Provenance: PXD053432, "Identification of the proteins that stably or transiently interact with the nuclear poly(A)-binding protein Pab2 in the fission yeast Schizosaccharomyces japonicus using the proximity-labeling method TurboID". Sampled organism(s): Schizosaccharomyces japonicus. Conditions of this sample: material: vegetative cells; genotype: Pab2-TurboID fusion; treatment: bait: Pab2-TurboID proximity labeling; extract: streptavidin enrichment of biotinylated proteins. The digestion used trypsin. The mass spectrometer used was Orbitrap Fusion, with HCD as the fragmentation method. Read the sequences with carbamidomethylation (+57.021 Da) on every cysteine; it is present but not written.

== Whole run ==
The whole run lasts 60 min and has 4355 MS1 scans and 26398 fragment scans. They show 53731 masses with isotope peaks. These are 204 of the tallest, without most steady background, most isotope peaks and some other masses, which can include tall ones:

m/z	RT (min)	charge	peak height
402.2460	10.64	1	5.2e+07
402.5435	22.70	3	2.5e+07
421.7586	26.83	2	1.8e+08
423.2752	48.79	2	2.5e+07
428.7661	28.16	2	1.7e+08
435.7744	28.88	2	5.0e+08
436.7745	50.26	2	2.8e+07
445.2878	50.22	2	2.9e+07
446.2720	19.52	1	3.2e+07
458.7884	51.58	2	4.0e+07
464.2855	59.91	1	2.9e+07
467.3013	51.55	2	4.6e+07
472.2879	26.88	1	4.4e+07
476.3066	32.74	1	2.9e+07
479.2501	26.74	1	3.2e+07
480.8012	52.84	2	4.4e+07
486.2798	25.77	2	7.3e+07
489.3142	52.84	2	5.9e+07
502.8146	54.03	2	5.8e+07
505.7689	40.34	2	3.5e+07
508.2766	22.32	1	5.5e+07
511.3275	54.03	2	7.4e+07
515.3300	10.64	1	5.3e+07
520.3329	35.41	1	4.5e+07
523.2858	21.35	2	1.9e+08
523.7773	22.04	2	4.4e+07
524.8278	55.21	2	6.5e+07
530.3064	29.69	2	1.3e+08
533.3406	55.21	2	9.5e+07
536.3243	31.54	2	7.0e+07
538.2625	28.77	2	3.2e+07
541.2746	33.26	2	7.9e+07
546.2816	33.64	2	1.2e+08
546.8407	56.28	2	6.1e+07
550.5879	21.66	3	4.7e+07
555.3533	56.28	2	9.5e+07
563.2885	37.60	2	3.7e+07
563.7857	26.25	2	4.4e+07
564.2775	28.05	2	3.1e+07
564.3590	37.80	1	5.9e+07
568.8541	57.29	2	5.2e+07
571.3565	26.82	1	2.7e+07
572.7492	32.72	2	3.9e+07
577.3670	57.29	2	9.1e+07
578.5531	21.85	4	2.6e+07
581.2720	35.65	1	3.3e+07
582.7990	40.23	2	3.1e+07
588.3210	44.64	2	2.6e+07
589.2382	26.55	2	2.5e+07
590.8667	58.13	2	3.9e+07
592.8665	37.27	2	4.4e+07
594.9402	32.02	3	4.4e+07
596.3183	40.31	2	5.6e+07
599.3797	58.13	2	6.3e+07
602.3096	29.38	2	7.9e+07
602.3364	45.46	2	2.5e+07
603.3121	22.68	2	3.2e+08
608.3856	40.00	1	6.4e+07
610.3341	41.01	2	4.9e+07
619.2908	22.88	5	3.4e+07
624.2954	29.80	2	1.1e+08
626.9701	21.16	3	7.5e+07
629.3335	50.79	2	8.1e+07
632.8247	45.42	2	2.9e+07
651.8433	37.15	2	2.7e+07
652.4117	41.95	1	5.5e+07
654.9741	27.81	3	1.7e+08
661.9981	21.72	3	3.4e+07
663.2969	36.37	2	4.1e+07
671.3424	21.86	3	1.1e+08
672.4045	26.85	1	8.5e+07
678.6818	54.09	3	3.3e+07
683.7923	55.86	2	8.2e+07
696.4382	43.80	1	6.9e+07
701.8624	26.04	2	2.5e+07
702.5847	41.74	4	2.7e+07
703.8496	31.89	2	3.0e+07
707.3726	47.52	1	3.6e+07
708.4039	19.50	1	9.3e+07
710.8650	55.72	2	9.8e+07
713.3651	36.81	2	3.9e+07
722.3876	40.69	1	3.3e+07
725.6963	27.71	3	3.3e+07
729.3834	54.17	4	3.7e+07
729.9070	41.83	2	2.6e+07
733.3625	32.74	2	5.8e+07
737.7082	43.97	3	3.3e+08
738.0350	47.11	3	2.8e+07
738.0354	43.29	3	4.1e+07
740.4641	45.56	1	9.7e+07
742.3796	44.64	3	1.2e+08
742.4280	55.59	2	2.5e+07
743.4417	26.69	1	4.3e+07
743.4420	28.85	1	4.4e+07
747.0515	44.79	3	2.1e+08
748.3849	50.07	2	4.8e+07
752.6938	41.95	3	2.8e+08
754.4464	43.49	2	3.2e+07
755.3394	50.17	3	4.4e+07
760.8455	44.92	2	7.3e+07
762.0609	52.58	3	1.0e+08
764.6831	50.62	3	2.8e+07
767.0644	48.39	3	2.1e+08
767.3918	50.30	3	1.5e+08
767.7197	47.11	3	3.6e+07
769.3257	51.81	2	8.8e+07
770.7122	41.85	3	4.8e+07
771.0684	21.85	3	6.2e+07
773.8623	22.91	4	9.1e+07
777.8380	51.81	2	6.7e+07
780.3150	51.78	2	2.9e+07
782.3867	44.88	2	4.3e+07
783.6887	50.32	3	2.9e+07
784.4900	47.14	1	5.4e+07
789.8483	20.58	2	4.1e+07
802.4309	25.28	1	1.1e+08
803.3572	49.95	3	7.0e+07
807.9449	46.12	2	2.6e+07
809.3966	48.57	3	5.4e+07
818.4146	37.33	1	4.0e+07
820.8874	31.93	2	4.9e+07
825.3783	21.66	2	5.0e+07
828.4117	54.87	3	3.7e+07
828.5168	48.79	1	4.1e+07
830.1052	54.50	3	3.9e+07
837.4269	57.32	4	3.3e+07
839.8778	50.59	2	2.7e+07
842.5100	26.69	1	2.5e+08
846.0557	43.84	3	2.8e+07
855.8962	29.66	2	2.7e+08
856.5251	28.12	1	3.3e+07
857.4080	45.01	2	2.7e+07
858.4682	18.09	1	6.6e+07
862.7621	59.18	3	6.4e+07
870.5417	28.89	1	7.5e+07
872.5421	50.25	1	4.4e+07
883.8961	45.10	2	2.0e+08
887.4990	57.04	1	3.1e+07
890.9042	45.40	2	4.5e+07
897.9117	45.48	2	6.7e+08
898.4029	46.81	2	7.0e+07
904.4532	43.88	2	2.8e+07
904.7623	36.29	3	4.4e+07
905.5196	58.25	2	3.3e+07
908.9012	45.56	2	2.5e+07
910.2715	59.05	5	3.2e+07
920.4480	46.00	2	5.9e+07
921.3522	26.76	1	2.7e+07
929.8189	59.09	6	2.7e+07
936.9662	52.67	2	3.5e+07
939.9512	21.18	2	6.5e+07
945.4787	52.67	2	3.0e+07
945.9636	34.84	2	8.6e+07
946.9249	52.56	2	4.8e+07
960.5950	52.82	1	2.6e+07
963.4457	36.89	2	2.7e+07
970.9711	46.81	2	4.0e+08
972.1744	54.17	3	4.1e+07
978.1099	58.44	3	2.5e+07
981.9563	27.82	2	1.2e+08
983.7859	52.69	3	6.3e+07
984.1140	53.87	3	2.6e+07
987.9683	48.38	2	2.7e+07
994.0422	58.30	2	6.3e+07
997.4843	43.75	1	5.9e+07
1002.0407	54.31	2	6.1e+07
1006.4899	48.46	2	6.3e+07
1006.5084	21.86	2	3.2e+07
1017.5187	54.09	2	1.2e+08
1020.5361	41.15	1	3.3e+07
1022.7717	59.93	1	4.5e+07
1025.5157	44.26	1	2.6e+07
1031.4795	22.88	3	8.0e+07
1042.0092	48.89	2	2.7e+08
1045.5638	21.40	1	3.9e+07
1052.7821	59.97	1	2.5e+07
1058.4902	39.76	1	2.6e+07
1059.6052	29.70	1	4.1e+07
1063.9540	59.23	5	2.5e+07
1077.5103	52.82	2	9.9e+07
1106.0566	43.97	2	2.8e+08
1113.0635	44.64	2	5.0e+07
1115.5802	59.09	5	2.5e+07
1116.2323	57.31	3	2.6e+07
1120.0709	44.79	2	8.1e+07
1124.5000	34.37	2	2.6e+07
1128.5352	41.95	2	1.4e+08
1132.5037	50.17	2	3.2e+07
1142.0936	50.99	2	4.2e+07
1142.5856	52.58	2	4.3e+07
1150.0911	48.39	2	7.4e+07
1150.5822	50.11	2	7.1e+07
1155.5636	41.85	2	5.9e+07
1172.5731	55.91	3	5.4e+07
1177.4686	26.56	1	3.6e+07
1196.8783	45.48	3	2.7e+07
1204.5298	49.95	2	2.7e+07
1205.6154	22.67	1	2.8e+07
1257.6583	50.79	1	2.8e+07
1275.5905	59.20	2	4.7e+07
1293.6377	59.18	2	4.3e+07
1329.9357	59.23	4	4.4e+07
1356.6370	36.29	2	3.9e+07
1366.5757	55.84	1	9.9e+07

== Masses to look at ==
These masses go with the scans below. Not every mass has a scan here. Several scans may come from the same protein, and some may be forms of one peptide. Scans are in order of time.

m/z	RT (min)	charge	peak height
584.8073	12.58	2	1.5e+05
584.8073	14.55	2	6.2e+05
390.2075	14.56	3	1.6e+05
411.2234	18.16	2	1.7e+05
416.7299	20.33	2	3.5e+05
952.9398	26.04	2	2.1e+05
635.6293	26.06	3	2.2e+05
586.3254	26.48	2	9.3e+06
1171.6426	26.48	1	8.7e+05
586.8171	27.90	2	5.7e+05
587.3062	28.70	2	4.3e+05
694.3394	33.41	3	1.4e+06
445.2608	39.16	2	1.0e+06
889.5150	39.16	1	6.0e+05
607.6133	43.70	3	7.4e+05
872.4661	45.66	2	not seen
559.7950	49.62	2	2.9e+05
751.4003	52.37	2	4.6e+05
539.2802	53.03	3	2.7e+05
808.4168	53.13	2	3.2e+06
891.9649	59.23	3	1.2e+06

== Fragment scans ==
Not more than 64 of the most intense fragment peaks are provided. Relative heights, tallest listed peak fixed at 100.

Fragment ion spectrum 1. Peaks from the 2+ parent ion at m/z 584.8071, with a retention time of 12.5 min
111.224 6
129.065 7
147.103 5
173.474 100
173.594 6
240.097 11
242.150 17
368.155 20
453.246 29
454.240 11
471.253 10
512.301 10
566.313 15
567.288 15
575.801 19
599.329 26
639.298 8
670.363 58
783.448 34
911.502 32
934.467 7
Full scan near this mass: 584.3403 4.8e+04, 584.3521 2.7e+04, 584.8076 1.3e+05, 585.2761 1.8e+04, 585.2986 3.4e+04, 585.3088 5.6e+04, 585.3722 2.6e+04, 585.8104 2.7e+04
Best hit: EQQIASTVHR
Estimated probability: 0.99
Annotation: b2-H2O 240.10, internal QI 242.15, b3-H2O 368.16, y4 512.30, p-H2O 2+ 575.80, y5 599.33, b6-H2O 639.30, y6 670.36, y7 783.45, y8 911.50

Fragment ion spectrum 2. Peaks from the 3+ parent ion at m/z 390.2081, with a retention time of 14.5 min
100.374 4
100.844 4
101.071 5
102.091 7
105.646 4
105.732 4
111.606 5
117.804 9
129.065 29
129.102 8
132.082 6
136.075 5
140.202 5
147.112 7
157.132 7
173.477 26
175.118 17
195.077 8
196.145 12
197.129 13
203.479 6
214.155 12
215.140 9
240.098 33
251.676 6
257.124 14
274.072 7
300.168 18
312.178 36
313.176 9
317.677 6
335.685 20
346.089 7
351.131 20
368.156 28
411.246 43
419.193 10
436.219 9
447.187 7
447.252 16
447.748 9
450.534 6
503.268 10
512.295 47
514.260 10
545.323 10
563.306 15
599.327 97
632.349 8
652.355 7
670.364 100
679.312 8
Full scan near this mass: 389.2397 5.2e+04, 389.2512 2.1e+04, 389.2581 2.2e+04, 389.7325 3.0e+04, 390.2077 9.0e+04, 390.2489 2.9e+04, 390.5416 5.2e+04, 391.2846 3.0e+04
Same neutral mass as scan 1, at another charge, but 2 min later. The peaks in common include scan 1's y4, y5 and y6.
Best hit: EQQIASTVHR
Estimated probability: 0.99
Annotation: Imm-Q 101.07, y1 175.12, b2-H2O 240.10, internal QQ 257.12, y5 2+ 300.17, y2 312.18, y6 2+ 335.69, b3-H2O 368.16, y3 411.25, y8-H2O 2+ 447.25, y8-NH3 2+ 447.75, y4 512.30, y5 599.33, y6-H2O 652.36, y6 670.36

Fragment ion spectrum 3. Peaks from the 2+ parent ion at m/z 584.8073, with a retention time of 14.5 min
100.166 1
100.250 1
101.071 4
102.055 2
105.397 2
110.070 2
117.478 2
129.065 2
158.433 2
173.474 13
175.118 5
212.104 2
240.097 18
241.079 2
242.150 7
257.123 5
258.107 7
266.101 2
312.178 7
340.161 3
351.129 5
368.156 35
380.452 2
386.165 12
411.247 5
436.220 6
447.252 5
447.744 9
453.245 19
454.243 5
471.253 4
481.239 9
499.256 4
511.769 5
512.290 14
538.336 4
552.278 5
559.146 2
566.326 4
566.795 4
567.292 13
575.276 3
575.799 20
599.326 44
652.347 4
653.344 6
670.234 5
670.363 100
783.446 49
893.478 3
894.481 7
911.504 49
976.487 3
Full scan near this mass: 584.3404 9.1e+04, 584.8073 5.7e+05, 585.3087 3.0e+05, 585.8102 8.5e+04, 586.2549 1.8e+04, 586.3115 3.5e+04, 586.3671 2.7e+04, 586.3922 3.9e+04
The same precursor as scan 1, but 2 min later. The peaks in common include that scan's y4, y5, y6, y7 and y8.
Best hit: EQQIASTVHR
Estimated probability: 0.99
Annotation: Imm-Q 101.07, a1 102.06, Imm-H 110.07, y1 175.12, b2-H2O 240.10, b2-NH3 241.08, internal QI 242.15, internal QQ 257.12, b2 258.11, y2 312.18, b3-H2O 368.16, b3 386.17, y3 411.25, y8-H2O 2+ 447.25, y8-NH3 2+ 447.74, a4 471.25, b4-H2O 481.24, b4 499.26, y9-NH3 2+ 511.77, y4 512.29, b5-H2O 552.28, p-H2O 2+ 575.80, y5 599.33, y6-H2O 652.35, y6-NH3 653.34, y6 670.36, y7 783.45, y8-NH3 894.48, y8 911.50, b9-H2O 976.49

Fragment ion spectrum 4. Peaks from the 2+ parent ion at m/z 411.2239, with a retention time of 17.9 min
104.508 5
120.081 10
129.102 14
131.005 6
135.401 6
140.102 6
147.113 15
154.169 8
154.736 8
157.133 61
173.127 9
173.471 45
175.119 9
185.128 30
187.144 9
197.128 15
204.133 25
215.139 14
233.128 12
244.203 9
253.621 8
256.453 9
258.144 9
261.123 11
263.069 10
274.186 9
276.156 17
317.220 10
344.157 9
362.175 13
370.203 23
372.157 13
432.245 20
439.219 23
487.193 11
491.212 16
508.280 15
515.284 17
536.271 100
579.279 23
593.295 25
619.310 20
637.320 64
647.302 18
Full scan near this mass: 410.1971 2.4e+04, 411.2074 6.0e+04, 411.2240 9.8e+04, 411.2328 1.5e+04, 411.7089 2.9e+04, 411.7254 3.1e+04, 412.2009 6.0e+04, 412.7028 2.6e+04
Best hit: ALTPYEK
Estimated probability: 0.98
Annotation: y1-H2O 129.10, y1 147.11, a2 157.13, b2 185.13, internal LT-CO 187.14, internal LT-H2O 197.13, internal LT 215.14, internal PY-CO 233.13, y2-H2O 258.14, internal PY 261.12, y2 276.16, y3 439.22, internal TPYE 491.21, y4 536.27, y5-H2O 619.31, y5 637.32

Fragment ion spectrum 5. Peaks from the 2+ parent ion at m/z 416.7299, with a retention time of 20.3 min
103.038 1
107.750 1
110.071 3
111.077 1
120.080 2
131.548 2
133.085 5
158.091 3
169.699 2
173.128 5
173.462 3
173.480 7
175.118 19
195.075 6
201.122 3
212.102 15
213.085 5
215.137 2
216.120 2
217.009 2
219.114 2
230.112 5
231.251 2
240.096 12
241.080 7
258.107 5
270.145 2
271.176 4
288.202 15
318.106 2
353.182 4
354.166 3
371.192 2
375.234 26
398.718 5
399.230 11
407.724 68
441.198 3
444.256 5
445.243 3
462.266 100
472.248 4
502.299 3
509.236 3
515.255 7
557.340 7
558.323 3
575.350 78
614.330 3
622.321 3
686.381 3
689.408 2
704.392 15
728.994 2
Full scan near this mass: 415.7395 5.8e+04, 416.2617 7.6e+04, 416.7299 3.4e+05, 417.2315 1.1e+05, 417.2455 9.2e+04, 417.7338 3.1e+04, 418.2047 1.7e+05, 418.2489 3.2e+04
Best hit: QELSSLR
Estimated probability: 0.99
Annotation: y1-NH3 158.09, internal LS-CO 173.13, y1 175.12, internal LS 201.12, a2 230.11, b2-H2O 240.10, b2-NH3 241.08, b2 258.11, y2-NH3 271.18, y2 288.20, b3-H2O 353.18, b3-NH3 354.17, b3 371.19, y3 375.23, p-H2O 2+ 407.72, b4-NH3 441.20, y4-H2O 444.26, y4-NH3 445.24, y4 462.27, y5-H2O 557.34, y5-NH3 558.32, y5 575.35, y6-H2O 686.38, y6 704.39

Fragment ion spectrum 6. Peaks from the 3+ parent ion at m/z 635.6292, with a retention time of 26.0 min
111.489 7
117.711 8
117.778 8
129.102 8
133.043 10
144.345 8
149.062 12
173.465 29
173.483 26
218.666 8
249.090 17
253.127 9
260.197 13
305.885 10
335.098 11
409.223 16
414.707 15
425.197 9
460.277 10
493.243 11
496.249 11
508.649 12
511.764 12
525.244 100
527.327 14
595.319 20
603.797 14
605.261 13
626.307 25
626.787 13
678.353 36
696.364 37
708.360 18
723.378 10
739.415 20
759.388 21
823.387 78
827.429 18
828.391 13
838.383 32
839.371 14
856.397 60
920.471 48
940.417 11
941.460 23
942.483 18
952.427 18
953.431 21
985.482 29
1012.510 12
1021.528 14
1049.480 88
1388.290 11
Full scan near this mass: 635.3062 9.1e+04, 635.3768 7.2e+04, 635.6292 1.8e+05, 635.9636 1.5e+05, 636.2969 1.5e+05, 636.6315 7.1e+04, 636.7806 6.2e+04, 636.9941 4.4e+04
Best hit: TIGHSVTCPEDTM(ox)AELK
Estimated probability: 0.99
Annotation: y1-H2O 129.10, Imm-C(cam) 133.04, internal TM(ox) 249.09, y2 260.20, b4 409.22, y4 460.28, y9-CH4SO 2+ 493.24, b5 496.25, y9 2+ 525.24, b6 595.32, y10 2+ 605.26, b7-H2O 678.35, b7 696.36, y6 708.36, y7-CH4SO 759.39, y7 823.39, b8-H2O 838.38, b8 856.40, y8 952.43, y8 13C 953.43, y9-CH4SO 985.48, y9 1049.48

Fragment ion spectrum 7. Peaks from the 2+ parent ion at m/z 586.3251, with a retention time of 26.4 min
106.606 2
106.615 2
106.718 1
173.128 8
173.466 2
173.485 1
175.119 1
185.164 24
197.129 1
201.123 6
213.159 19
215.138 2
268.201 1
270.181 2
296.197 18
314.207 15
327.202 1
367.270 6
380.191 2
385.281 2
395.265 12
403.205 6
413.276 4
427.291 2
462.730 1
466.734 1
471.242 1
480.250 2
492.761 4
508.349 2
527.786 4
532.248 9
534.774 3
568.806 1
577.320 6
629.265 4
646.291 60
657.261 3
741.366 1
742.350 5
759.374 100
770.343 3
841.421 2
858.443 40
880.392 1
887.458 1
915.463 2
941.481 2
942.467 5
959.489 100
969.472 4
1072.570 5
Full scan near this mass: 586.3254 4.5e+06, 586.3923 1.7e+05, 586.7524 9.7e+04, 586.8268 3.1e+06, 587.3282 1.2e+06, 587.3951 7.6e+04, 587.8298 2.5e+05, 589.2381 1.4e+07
Best hit: VLTVINENNR
Estimated probability: 0.99
Annotation: internal TV-CO 173.13, y1 175.12, a2 185.16, internal LT-H2O 197.13, internal TV 201.12, b2 213.16, internal LT 215.14, b3-H2O 296.20, b3 314.21, internal VIN 327.20, y6 2+ 380.19, a4 385.28, b4-H2O 395.27, y3 403.21, b4 413.28, internal LTVI 427.29, y8-H2O 2+ 471.24, y8 2+ 480.25, b5-H2O 508.35, y9-H2O 2+ 527.79, y4 532.25, p-H2O 2+ 577.32, y5-NH3 629.27, y5 646.29, y6-H2O 741.37, y6-NH3 742.35, y6 759.37, y7-NH3 841.42, y7 858.44, y8-H2O 941.48, y8-NH3 942.47, y8 959.49, y9 1072.57

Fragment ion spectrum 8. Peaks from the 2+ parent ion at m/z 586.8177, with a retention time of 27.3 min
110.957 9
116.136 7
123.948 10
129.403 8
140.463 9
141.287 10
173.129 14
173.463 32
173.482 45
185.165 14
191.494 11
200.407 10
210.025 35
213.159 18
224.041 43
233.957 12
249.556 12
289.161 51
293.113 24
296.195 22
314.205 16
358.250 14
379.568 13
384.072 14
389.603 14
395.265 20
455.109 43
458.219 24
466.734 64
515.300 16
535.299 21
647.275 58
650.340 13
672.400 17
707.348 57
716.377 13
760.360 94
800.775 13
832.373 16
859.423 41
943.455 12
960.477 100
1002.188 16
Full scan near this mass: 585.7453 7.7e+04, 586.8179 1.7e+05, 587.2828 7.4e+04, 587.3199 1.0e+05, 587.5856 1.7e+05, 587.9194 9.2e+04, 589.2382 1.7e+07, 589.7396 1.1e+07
Against scan 7, this peptide measures about 0.99 Da heavier. The peaks in common include that scan's b2 and b3. Moved by the same mass: that scan's y5 to 647.28, y6 to 760.36, y7 to 859.42, y8 to 960.48.
Best hit: VLTVINEN(deam)NR
Estimated probability: 0.90
Close rivals: VLTVIN(deam)ENNR, probability 0.05
Positional isomers that this scan does not fully resolve.
Annotation under the best match: a2 185.17, b2 213.16, y2 289.16, b3-H2O 296.20, b3 314.21, b4-H2O 395.27, y5 647.28, y6 760.36, y7 859.42, y8-NH3 943.46, y8 960.48

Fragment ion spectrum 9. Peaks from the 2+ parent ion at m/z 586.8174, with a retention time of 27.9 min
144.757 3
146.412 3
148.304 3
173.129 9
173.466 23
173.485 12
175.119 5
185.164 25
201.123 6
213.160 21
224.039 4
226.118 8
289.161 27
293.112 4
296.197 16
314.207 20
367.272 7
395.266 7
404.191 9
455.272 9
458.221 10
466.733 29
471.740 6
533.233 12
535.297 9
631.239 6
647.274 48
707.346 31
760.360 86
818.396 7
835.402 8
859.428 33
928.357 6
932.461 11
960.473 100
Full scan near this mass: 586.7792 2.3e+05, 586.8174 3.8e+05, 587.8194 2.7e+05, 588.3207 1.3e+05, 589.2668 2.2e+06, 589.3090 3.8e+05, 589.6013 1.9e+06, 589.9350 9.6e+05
The same precursor as scan 8. Recurring here: scan 8's b2, b3, y2, y5, y6, y7 and y8.
Best hit: VLTVINEN(deam)NR
Estimated probability: 0.95
Annotation: internal TV-CO 173.13, y1 175.12, a2 185.16, internal TV 201.12, b2 213.16, y2 289.16, b3-H2O 296.20, b3 314.21, b4-H2O 395.27, y3 404.19, y8-H2O 2+ 471.74, y4 533.23, y5 647.27, y6 760.36, y7 859.43, y8 960.47

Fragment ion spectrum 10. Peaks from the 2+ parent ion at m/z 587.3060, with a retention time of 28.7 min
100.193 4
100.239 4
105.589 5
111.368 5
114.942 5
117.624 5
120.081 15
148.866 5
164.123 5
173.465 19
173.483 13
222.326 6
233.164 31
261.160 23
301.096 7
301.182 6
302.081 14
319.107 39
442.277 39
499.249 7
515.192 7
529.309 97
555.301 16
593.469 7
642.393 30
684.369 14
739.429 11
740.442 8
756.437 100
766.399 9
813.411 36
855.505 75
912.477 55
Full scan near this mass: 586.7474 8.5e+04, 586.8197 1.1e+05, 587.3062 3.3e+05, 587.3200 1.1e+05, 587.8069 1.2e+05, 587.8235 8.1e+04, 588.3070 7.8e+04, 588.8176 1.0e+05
Best hit: NGM(ox)VNISPIGR
Estimated probability: 0.99
Annotation: b3-H2O 301.10, b3-NH3 302.08, b3 319.11, y4 442.28, b5-NH3 515.19, y5 529.31, y6 642.39, y7 756.44, y8 855.51

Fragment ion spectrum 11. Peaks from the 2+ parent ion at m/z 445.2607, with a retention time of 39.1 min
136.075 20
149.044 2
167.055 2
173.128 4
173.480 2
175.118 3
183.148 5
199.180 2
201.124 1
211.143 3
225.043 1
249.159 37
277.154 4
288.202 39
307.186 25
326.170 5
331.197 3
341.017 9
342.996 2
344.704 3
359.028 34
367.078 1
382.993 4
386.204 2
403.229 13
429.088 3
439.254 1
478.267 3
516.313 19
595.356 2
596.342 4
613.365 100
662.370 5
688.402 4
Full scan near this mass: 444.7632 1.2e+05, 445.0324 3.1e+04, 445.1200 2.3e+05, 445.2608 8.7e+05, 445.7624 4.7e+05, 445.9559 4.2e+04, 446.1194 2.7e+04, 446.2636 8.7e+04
Best hit: YIPLDLR
Estimated probability: 0.99
Annotation: Imm-Y 136.08, y1 175.12, internal IP-CO 183.15, internal IP 211.14, a2 249.16, b2 277.15, y2 288.20, y5 2+ 307.19, internal PLD 326.17, y3-NH3 386.20, y3 403.23, internal IPLD 439.25, y4 516.31, y5-H2O 595.36, y5-NH3 596.34, y5 613.37

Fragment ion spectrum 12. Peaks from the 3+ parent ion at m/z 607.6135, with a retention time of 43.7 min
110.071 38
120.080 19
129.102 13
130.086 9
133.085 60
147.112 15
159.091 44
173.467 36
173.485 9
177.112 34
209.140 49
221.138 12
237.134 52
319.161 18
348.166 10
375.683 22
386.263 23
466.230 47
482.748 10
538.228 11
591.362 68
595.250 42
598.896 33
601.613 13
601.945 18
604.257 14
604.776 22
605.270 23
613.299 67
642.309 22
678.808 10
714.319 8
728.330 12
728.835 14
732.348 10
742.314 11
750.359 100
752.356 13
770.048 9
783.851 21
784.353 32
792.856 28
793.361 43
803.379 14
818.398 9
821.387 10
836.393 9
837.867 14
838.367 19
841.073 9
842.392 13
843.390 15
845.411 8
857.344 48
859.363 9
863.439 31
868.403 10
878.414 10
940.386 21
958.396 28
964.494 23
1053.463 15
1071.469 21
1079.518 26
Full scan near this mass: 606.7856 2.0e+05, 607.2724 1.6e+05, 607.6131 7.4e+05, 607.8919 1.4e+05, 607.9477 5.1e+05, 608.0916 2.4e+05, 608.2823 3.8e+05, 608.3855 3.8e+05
Best hit: HVEGDGFDTIHFFGDK
Estimated probability: 0.99
Annotation: Imm-H 110.07, Imm-F 120.08, y1-H2O 129.10, y1-NH3 130.09, y1 147.11, a2 209.14, b2 237.13, y3 319.16, b3-H2O 348.17, y6 2+ 375.68, y4 466.23, y8 2+ 482.75, b5 538.23, b6 595.25, p-H2O 3+ 601.61, p-NH3 3+ 601.95, b11 2+ 604.78, y5 613.30, y11 2+ 642.31, a7 714.32, y13 2+ 728.33, y13 2+ 13C 728.84, y6-H2O 732.35, b7 742.31, y6 750.36, y14-H2O 2+ 783.85, y14-NH3 2+ 784.35, y14 2+ 792.86, y14 2+ 13C 793.36, b15 2+ 837.87, b15 2+ 13C 838.37, y15 2+ 842.39, b8 857.34, y7 863.44, b9-H2O 940.39, b9 958.40, y8 964.49, b10-H2O 1053.46, b10 1071.47, y9 1079.52

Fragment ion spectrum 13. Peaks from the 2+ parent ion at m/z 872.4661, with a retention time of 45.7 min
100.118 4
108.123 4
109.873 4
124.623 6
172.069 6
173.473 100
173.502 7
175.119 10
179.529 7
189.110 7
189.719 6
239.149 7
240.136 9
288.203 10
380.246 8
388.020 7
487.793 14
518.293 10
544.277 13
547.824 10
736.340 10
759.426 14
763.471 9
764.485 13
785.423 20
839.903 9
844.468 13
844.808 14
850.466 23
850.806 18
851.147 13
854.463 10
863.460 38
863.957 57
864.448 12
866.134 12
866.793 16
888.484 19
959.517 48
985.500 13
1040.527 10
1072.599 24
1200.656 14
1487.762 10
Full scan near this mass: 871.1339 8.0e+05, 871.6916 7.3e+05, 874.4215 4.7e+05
Best hit: KQSAEQLAEQLTELR
Estimated probability: 0.99
Annotation: y1 175.12, b2-H2O 239.15, b2-NH3 240.14, y2 288.20, y4 518.29, b5 544.28, y6 759.43, b7 785.42, p-H2O 2+ 863.46, p-NH3 2+ 863.96, y7 888.48, y8 959.52, b9 985.50, y9 1072.60, y10 1200.66, y13 1487.76

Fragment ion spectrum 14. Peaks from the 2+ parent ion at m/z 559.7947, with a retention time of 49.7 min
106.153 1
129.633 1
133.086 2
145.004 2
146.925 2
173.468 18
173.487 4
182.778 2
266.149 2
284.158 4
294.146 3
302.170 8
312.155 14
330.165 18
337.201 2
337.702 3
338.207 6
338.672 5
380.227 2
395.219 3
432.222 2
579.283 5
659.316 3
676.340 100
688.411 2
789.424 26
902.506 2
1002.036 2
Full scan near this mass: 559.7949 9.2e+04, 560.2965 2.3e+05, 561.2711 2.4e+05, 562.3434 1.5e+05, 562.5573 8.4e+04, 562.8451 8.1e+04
Best hit: (ac)-SSILPFEQR
Estimated probability: 0.99
Annotation: a3 302.17, b3-H2O 312.16, b3 330.17, y5 2+ 338.67, y6 2+ 395.22, y3 432.22, y4 579.28, y5-NH3 659.32, y5 676.34, y6 789.42, y7 902.51

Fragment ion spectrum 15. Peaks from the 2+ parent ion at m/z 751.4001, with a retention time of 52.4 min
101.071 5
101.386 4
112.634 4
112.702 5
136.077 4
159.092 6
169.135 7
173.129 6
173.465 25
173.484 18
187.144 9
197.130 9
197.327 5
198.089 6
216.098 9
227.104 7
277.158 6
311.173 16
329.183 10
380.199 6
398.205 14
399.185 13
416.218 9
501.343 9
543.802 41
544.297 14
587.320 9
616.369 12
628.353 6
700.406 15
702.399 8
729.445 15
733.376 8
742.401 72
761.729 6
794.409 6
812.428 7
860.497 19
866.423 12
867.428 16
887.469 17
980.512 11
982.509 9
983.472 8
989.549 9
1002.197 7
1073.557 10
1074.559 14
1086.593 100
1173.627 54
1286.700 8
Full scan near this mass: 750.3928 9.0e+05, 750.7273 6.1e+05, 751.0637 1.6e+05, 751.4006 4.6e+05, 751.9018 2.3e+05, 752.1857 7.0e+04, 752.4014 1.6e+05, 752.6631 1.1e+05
Best hit: QSISPEMLDLLQK
Estimated probability: 0.99
Annotation: a1 101.07, b2-H2O 198.09, b2 216.10, internal PE 227.10, b3-H2O 311.17, b3 329.18, b4-H2O 398.21, b4-NH3 399.19, b4 416.22, y4 501.34, y9 2+ 543.80, y10 2+ 587.32, y5 616.37, y6 729.45, p-H2O 2+ 742.40, y7 860.50, b9-H2O 983.47, y8 989.55, y9 1086.59, y10 1173.63, y11 1286.70

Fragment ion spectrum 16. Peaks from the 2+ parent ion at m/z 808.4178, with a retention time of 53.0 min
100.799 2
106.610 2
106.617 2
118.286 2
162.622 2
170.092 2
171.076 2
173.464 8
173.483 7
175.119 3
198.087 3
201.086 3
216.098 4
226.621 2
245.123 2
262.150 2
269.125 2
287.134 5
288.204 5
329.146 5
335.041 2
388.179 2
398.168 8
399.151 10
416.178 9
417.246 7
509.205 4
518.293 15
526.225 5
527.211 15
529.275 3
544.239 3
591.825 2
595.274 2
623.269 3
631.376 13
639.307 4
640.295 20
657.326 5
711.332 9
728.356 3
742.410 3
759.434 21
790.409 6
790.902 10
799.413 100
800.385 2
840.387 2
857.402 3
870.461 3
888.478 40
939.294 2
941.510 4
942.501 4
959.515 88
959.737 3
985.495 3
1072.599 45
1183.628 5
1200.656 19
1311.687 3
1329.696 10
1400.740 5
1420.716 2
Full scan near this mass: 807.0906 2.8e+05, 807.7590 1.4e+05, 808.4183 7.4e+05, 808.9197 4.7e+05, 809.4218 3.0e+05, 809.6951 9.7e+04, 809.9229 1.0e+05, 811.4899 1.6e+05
Compared with scan 13, this peptide measures about 128.10 Da lighter. The peaks in common include that scan's y1, y2, y4, y6, y7, y8, y9 and y10. Moved by the same mass: that scan's b5 to 416.18 (b4 here), b7 to 657.33 (b6 here), b9 to 857.40 (b8 here).
Best hit: QSAEQLAEQLTELR
Estimated probability: 0.99
Annotation: y1 175.12, b2-H2O 198.09, internal AE 201.09, b2 216.10, b3-H2O 269.13, b3 287.13, y2 288.20, internal AEQ 329.15, b4-H2O 398.17, b4-NH3 399.15, b4 416.18, y3 417.25, y4 518.29, b5-H2O 526.23, b5-NH3 527.21, b5 544.24, y10-H2O 2+ 591.83, y5 631.38, b6-H2O 639.31, b6-NH3 640.30, b6 657.33, b7-NH3 711.33, b7 728.36, y6-NH3 742.41, y6 759.43, p-H2O 2+ 799.41, b8 857.40, y7-H2O 870.46, y7 888.48, y8-H2O 941.51, y8 959.52, y9 1072.60, y10-NH3 1183.63, y10 1200.66, y11-H2O 1311.69, y11 1329.70, y12 1400.74

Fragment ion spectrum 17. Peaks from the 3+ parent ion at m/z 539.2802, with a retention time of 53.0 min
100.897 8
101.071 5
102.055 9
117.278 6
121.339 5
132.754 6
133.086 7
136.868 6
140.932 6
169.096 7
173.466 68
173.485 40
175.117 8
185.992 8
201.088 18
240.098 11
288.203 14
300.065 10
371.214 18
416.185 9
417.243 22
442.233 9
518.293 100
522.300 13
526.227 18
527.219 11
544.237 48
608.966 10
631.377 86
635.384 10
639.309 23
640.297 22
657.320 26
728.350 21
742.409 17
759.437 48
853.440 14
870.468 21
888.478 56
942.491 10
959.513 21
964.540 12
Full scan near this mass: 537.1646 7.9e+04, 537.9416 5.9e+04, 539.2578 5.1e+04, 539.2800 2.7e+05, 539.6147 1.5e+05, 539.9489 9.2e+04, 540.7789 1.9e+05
Same neutral mass as scan 16, in a different charge state and at about the same time. Recurring here: that scan's y1, y2, y3, y4, y5, y6, y7 and y8.
Best hit: QSAEQLAEQLTELR
Estimated probability: 0.99
Annotation: a1 101.07, Imm-E 102.06, y1 175.12, internal AE 201.09, y2 288.20, y6-H2O 2+ 371.21, y3 417.24, internal AEQL 442.23, y4 518.29, b5-H2O 526.23, b5 544.24, y5 631.38, b6-H2O 639.31, b6-NH3 640.30, b6 657.32, b7 728.35, y6-NH3 742.41, y6 759.44, y7-H2O 870.47, y7 888.48, y8-NH3 942.49, y8 959.51

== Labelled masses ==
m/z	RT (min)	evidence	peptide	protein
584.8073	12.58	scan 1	EQQIASTVHR	rps20
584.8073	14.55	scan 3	EQQIASTVHR	rps20
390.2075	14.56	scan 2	EQQIASTVHR	rps20
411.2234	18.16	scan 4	ALTPYEK	rpl35
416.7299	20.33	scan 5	QELSSLR	rpl35
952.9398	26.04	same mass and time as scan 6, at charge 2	TIGHSVTCPEDTM(ox)AELK	pmm1
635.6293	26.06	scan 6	TIGHSVTCPEDTM(ox)AELK	pmm1
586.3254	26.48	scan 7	VLTVINENNR	rpl35
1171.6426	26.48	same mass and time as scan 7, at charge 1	VLTVINENNR	rpl35
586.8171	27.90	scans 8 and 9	VLTVINEN(deam)NR	rpl35
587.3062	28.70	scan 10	NGM(ox)VNISPIGR	pmm1
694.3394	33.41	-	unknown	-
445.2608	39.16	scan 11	YIPLDLR	rpl35
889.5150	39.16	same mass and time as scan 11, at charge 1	YIPLDLR	rpl35
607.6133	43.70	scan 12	HVEGDGFDTIHFFGDK	pmm1
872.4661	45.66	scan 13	KQSAEQLAEQLTELR	rpl35
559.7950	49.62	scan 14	(ac)-SSILPFEQR	pmm1
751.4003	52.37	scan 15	QSISPEMLDLLQK	pmm1
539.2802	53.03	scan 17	QSAEQLAEQLTELR	rpl35
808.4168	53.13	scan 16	QSAEQLAEQLTELR	rpl35
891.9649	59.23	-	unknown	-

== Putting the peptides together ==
- Scans 4, 5, 7, 8, 9, 11, 13, 16 and 17: 6 peptides of 60S ribosomal protein L35 (rpl35, B6JWH3). These scans cover residues 10-31, 56-65, 77-83 and 93-99 of its 122 residues.
- Scans 6, 10, 12, 14 and 15: 5 peptides of Phosphomannomutase (pmm1, B6K160). These scans cover residues 2-10, 30-42, 135-145, 206-221 and 237-253 of its 258 residues.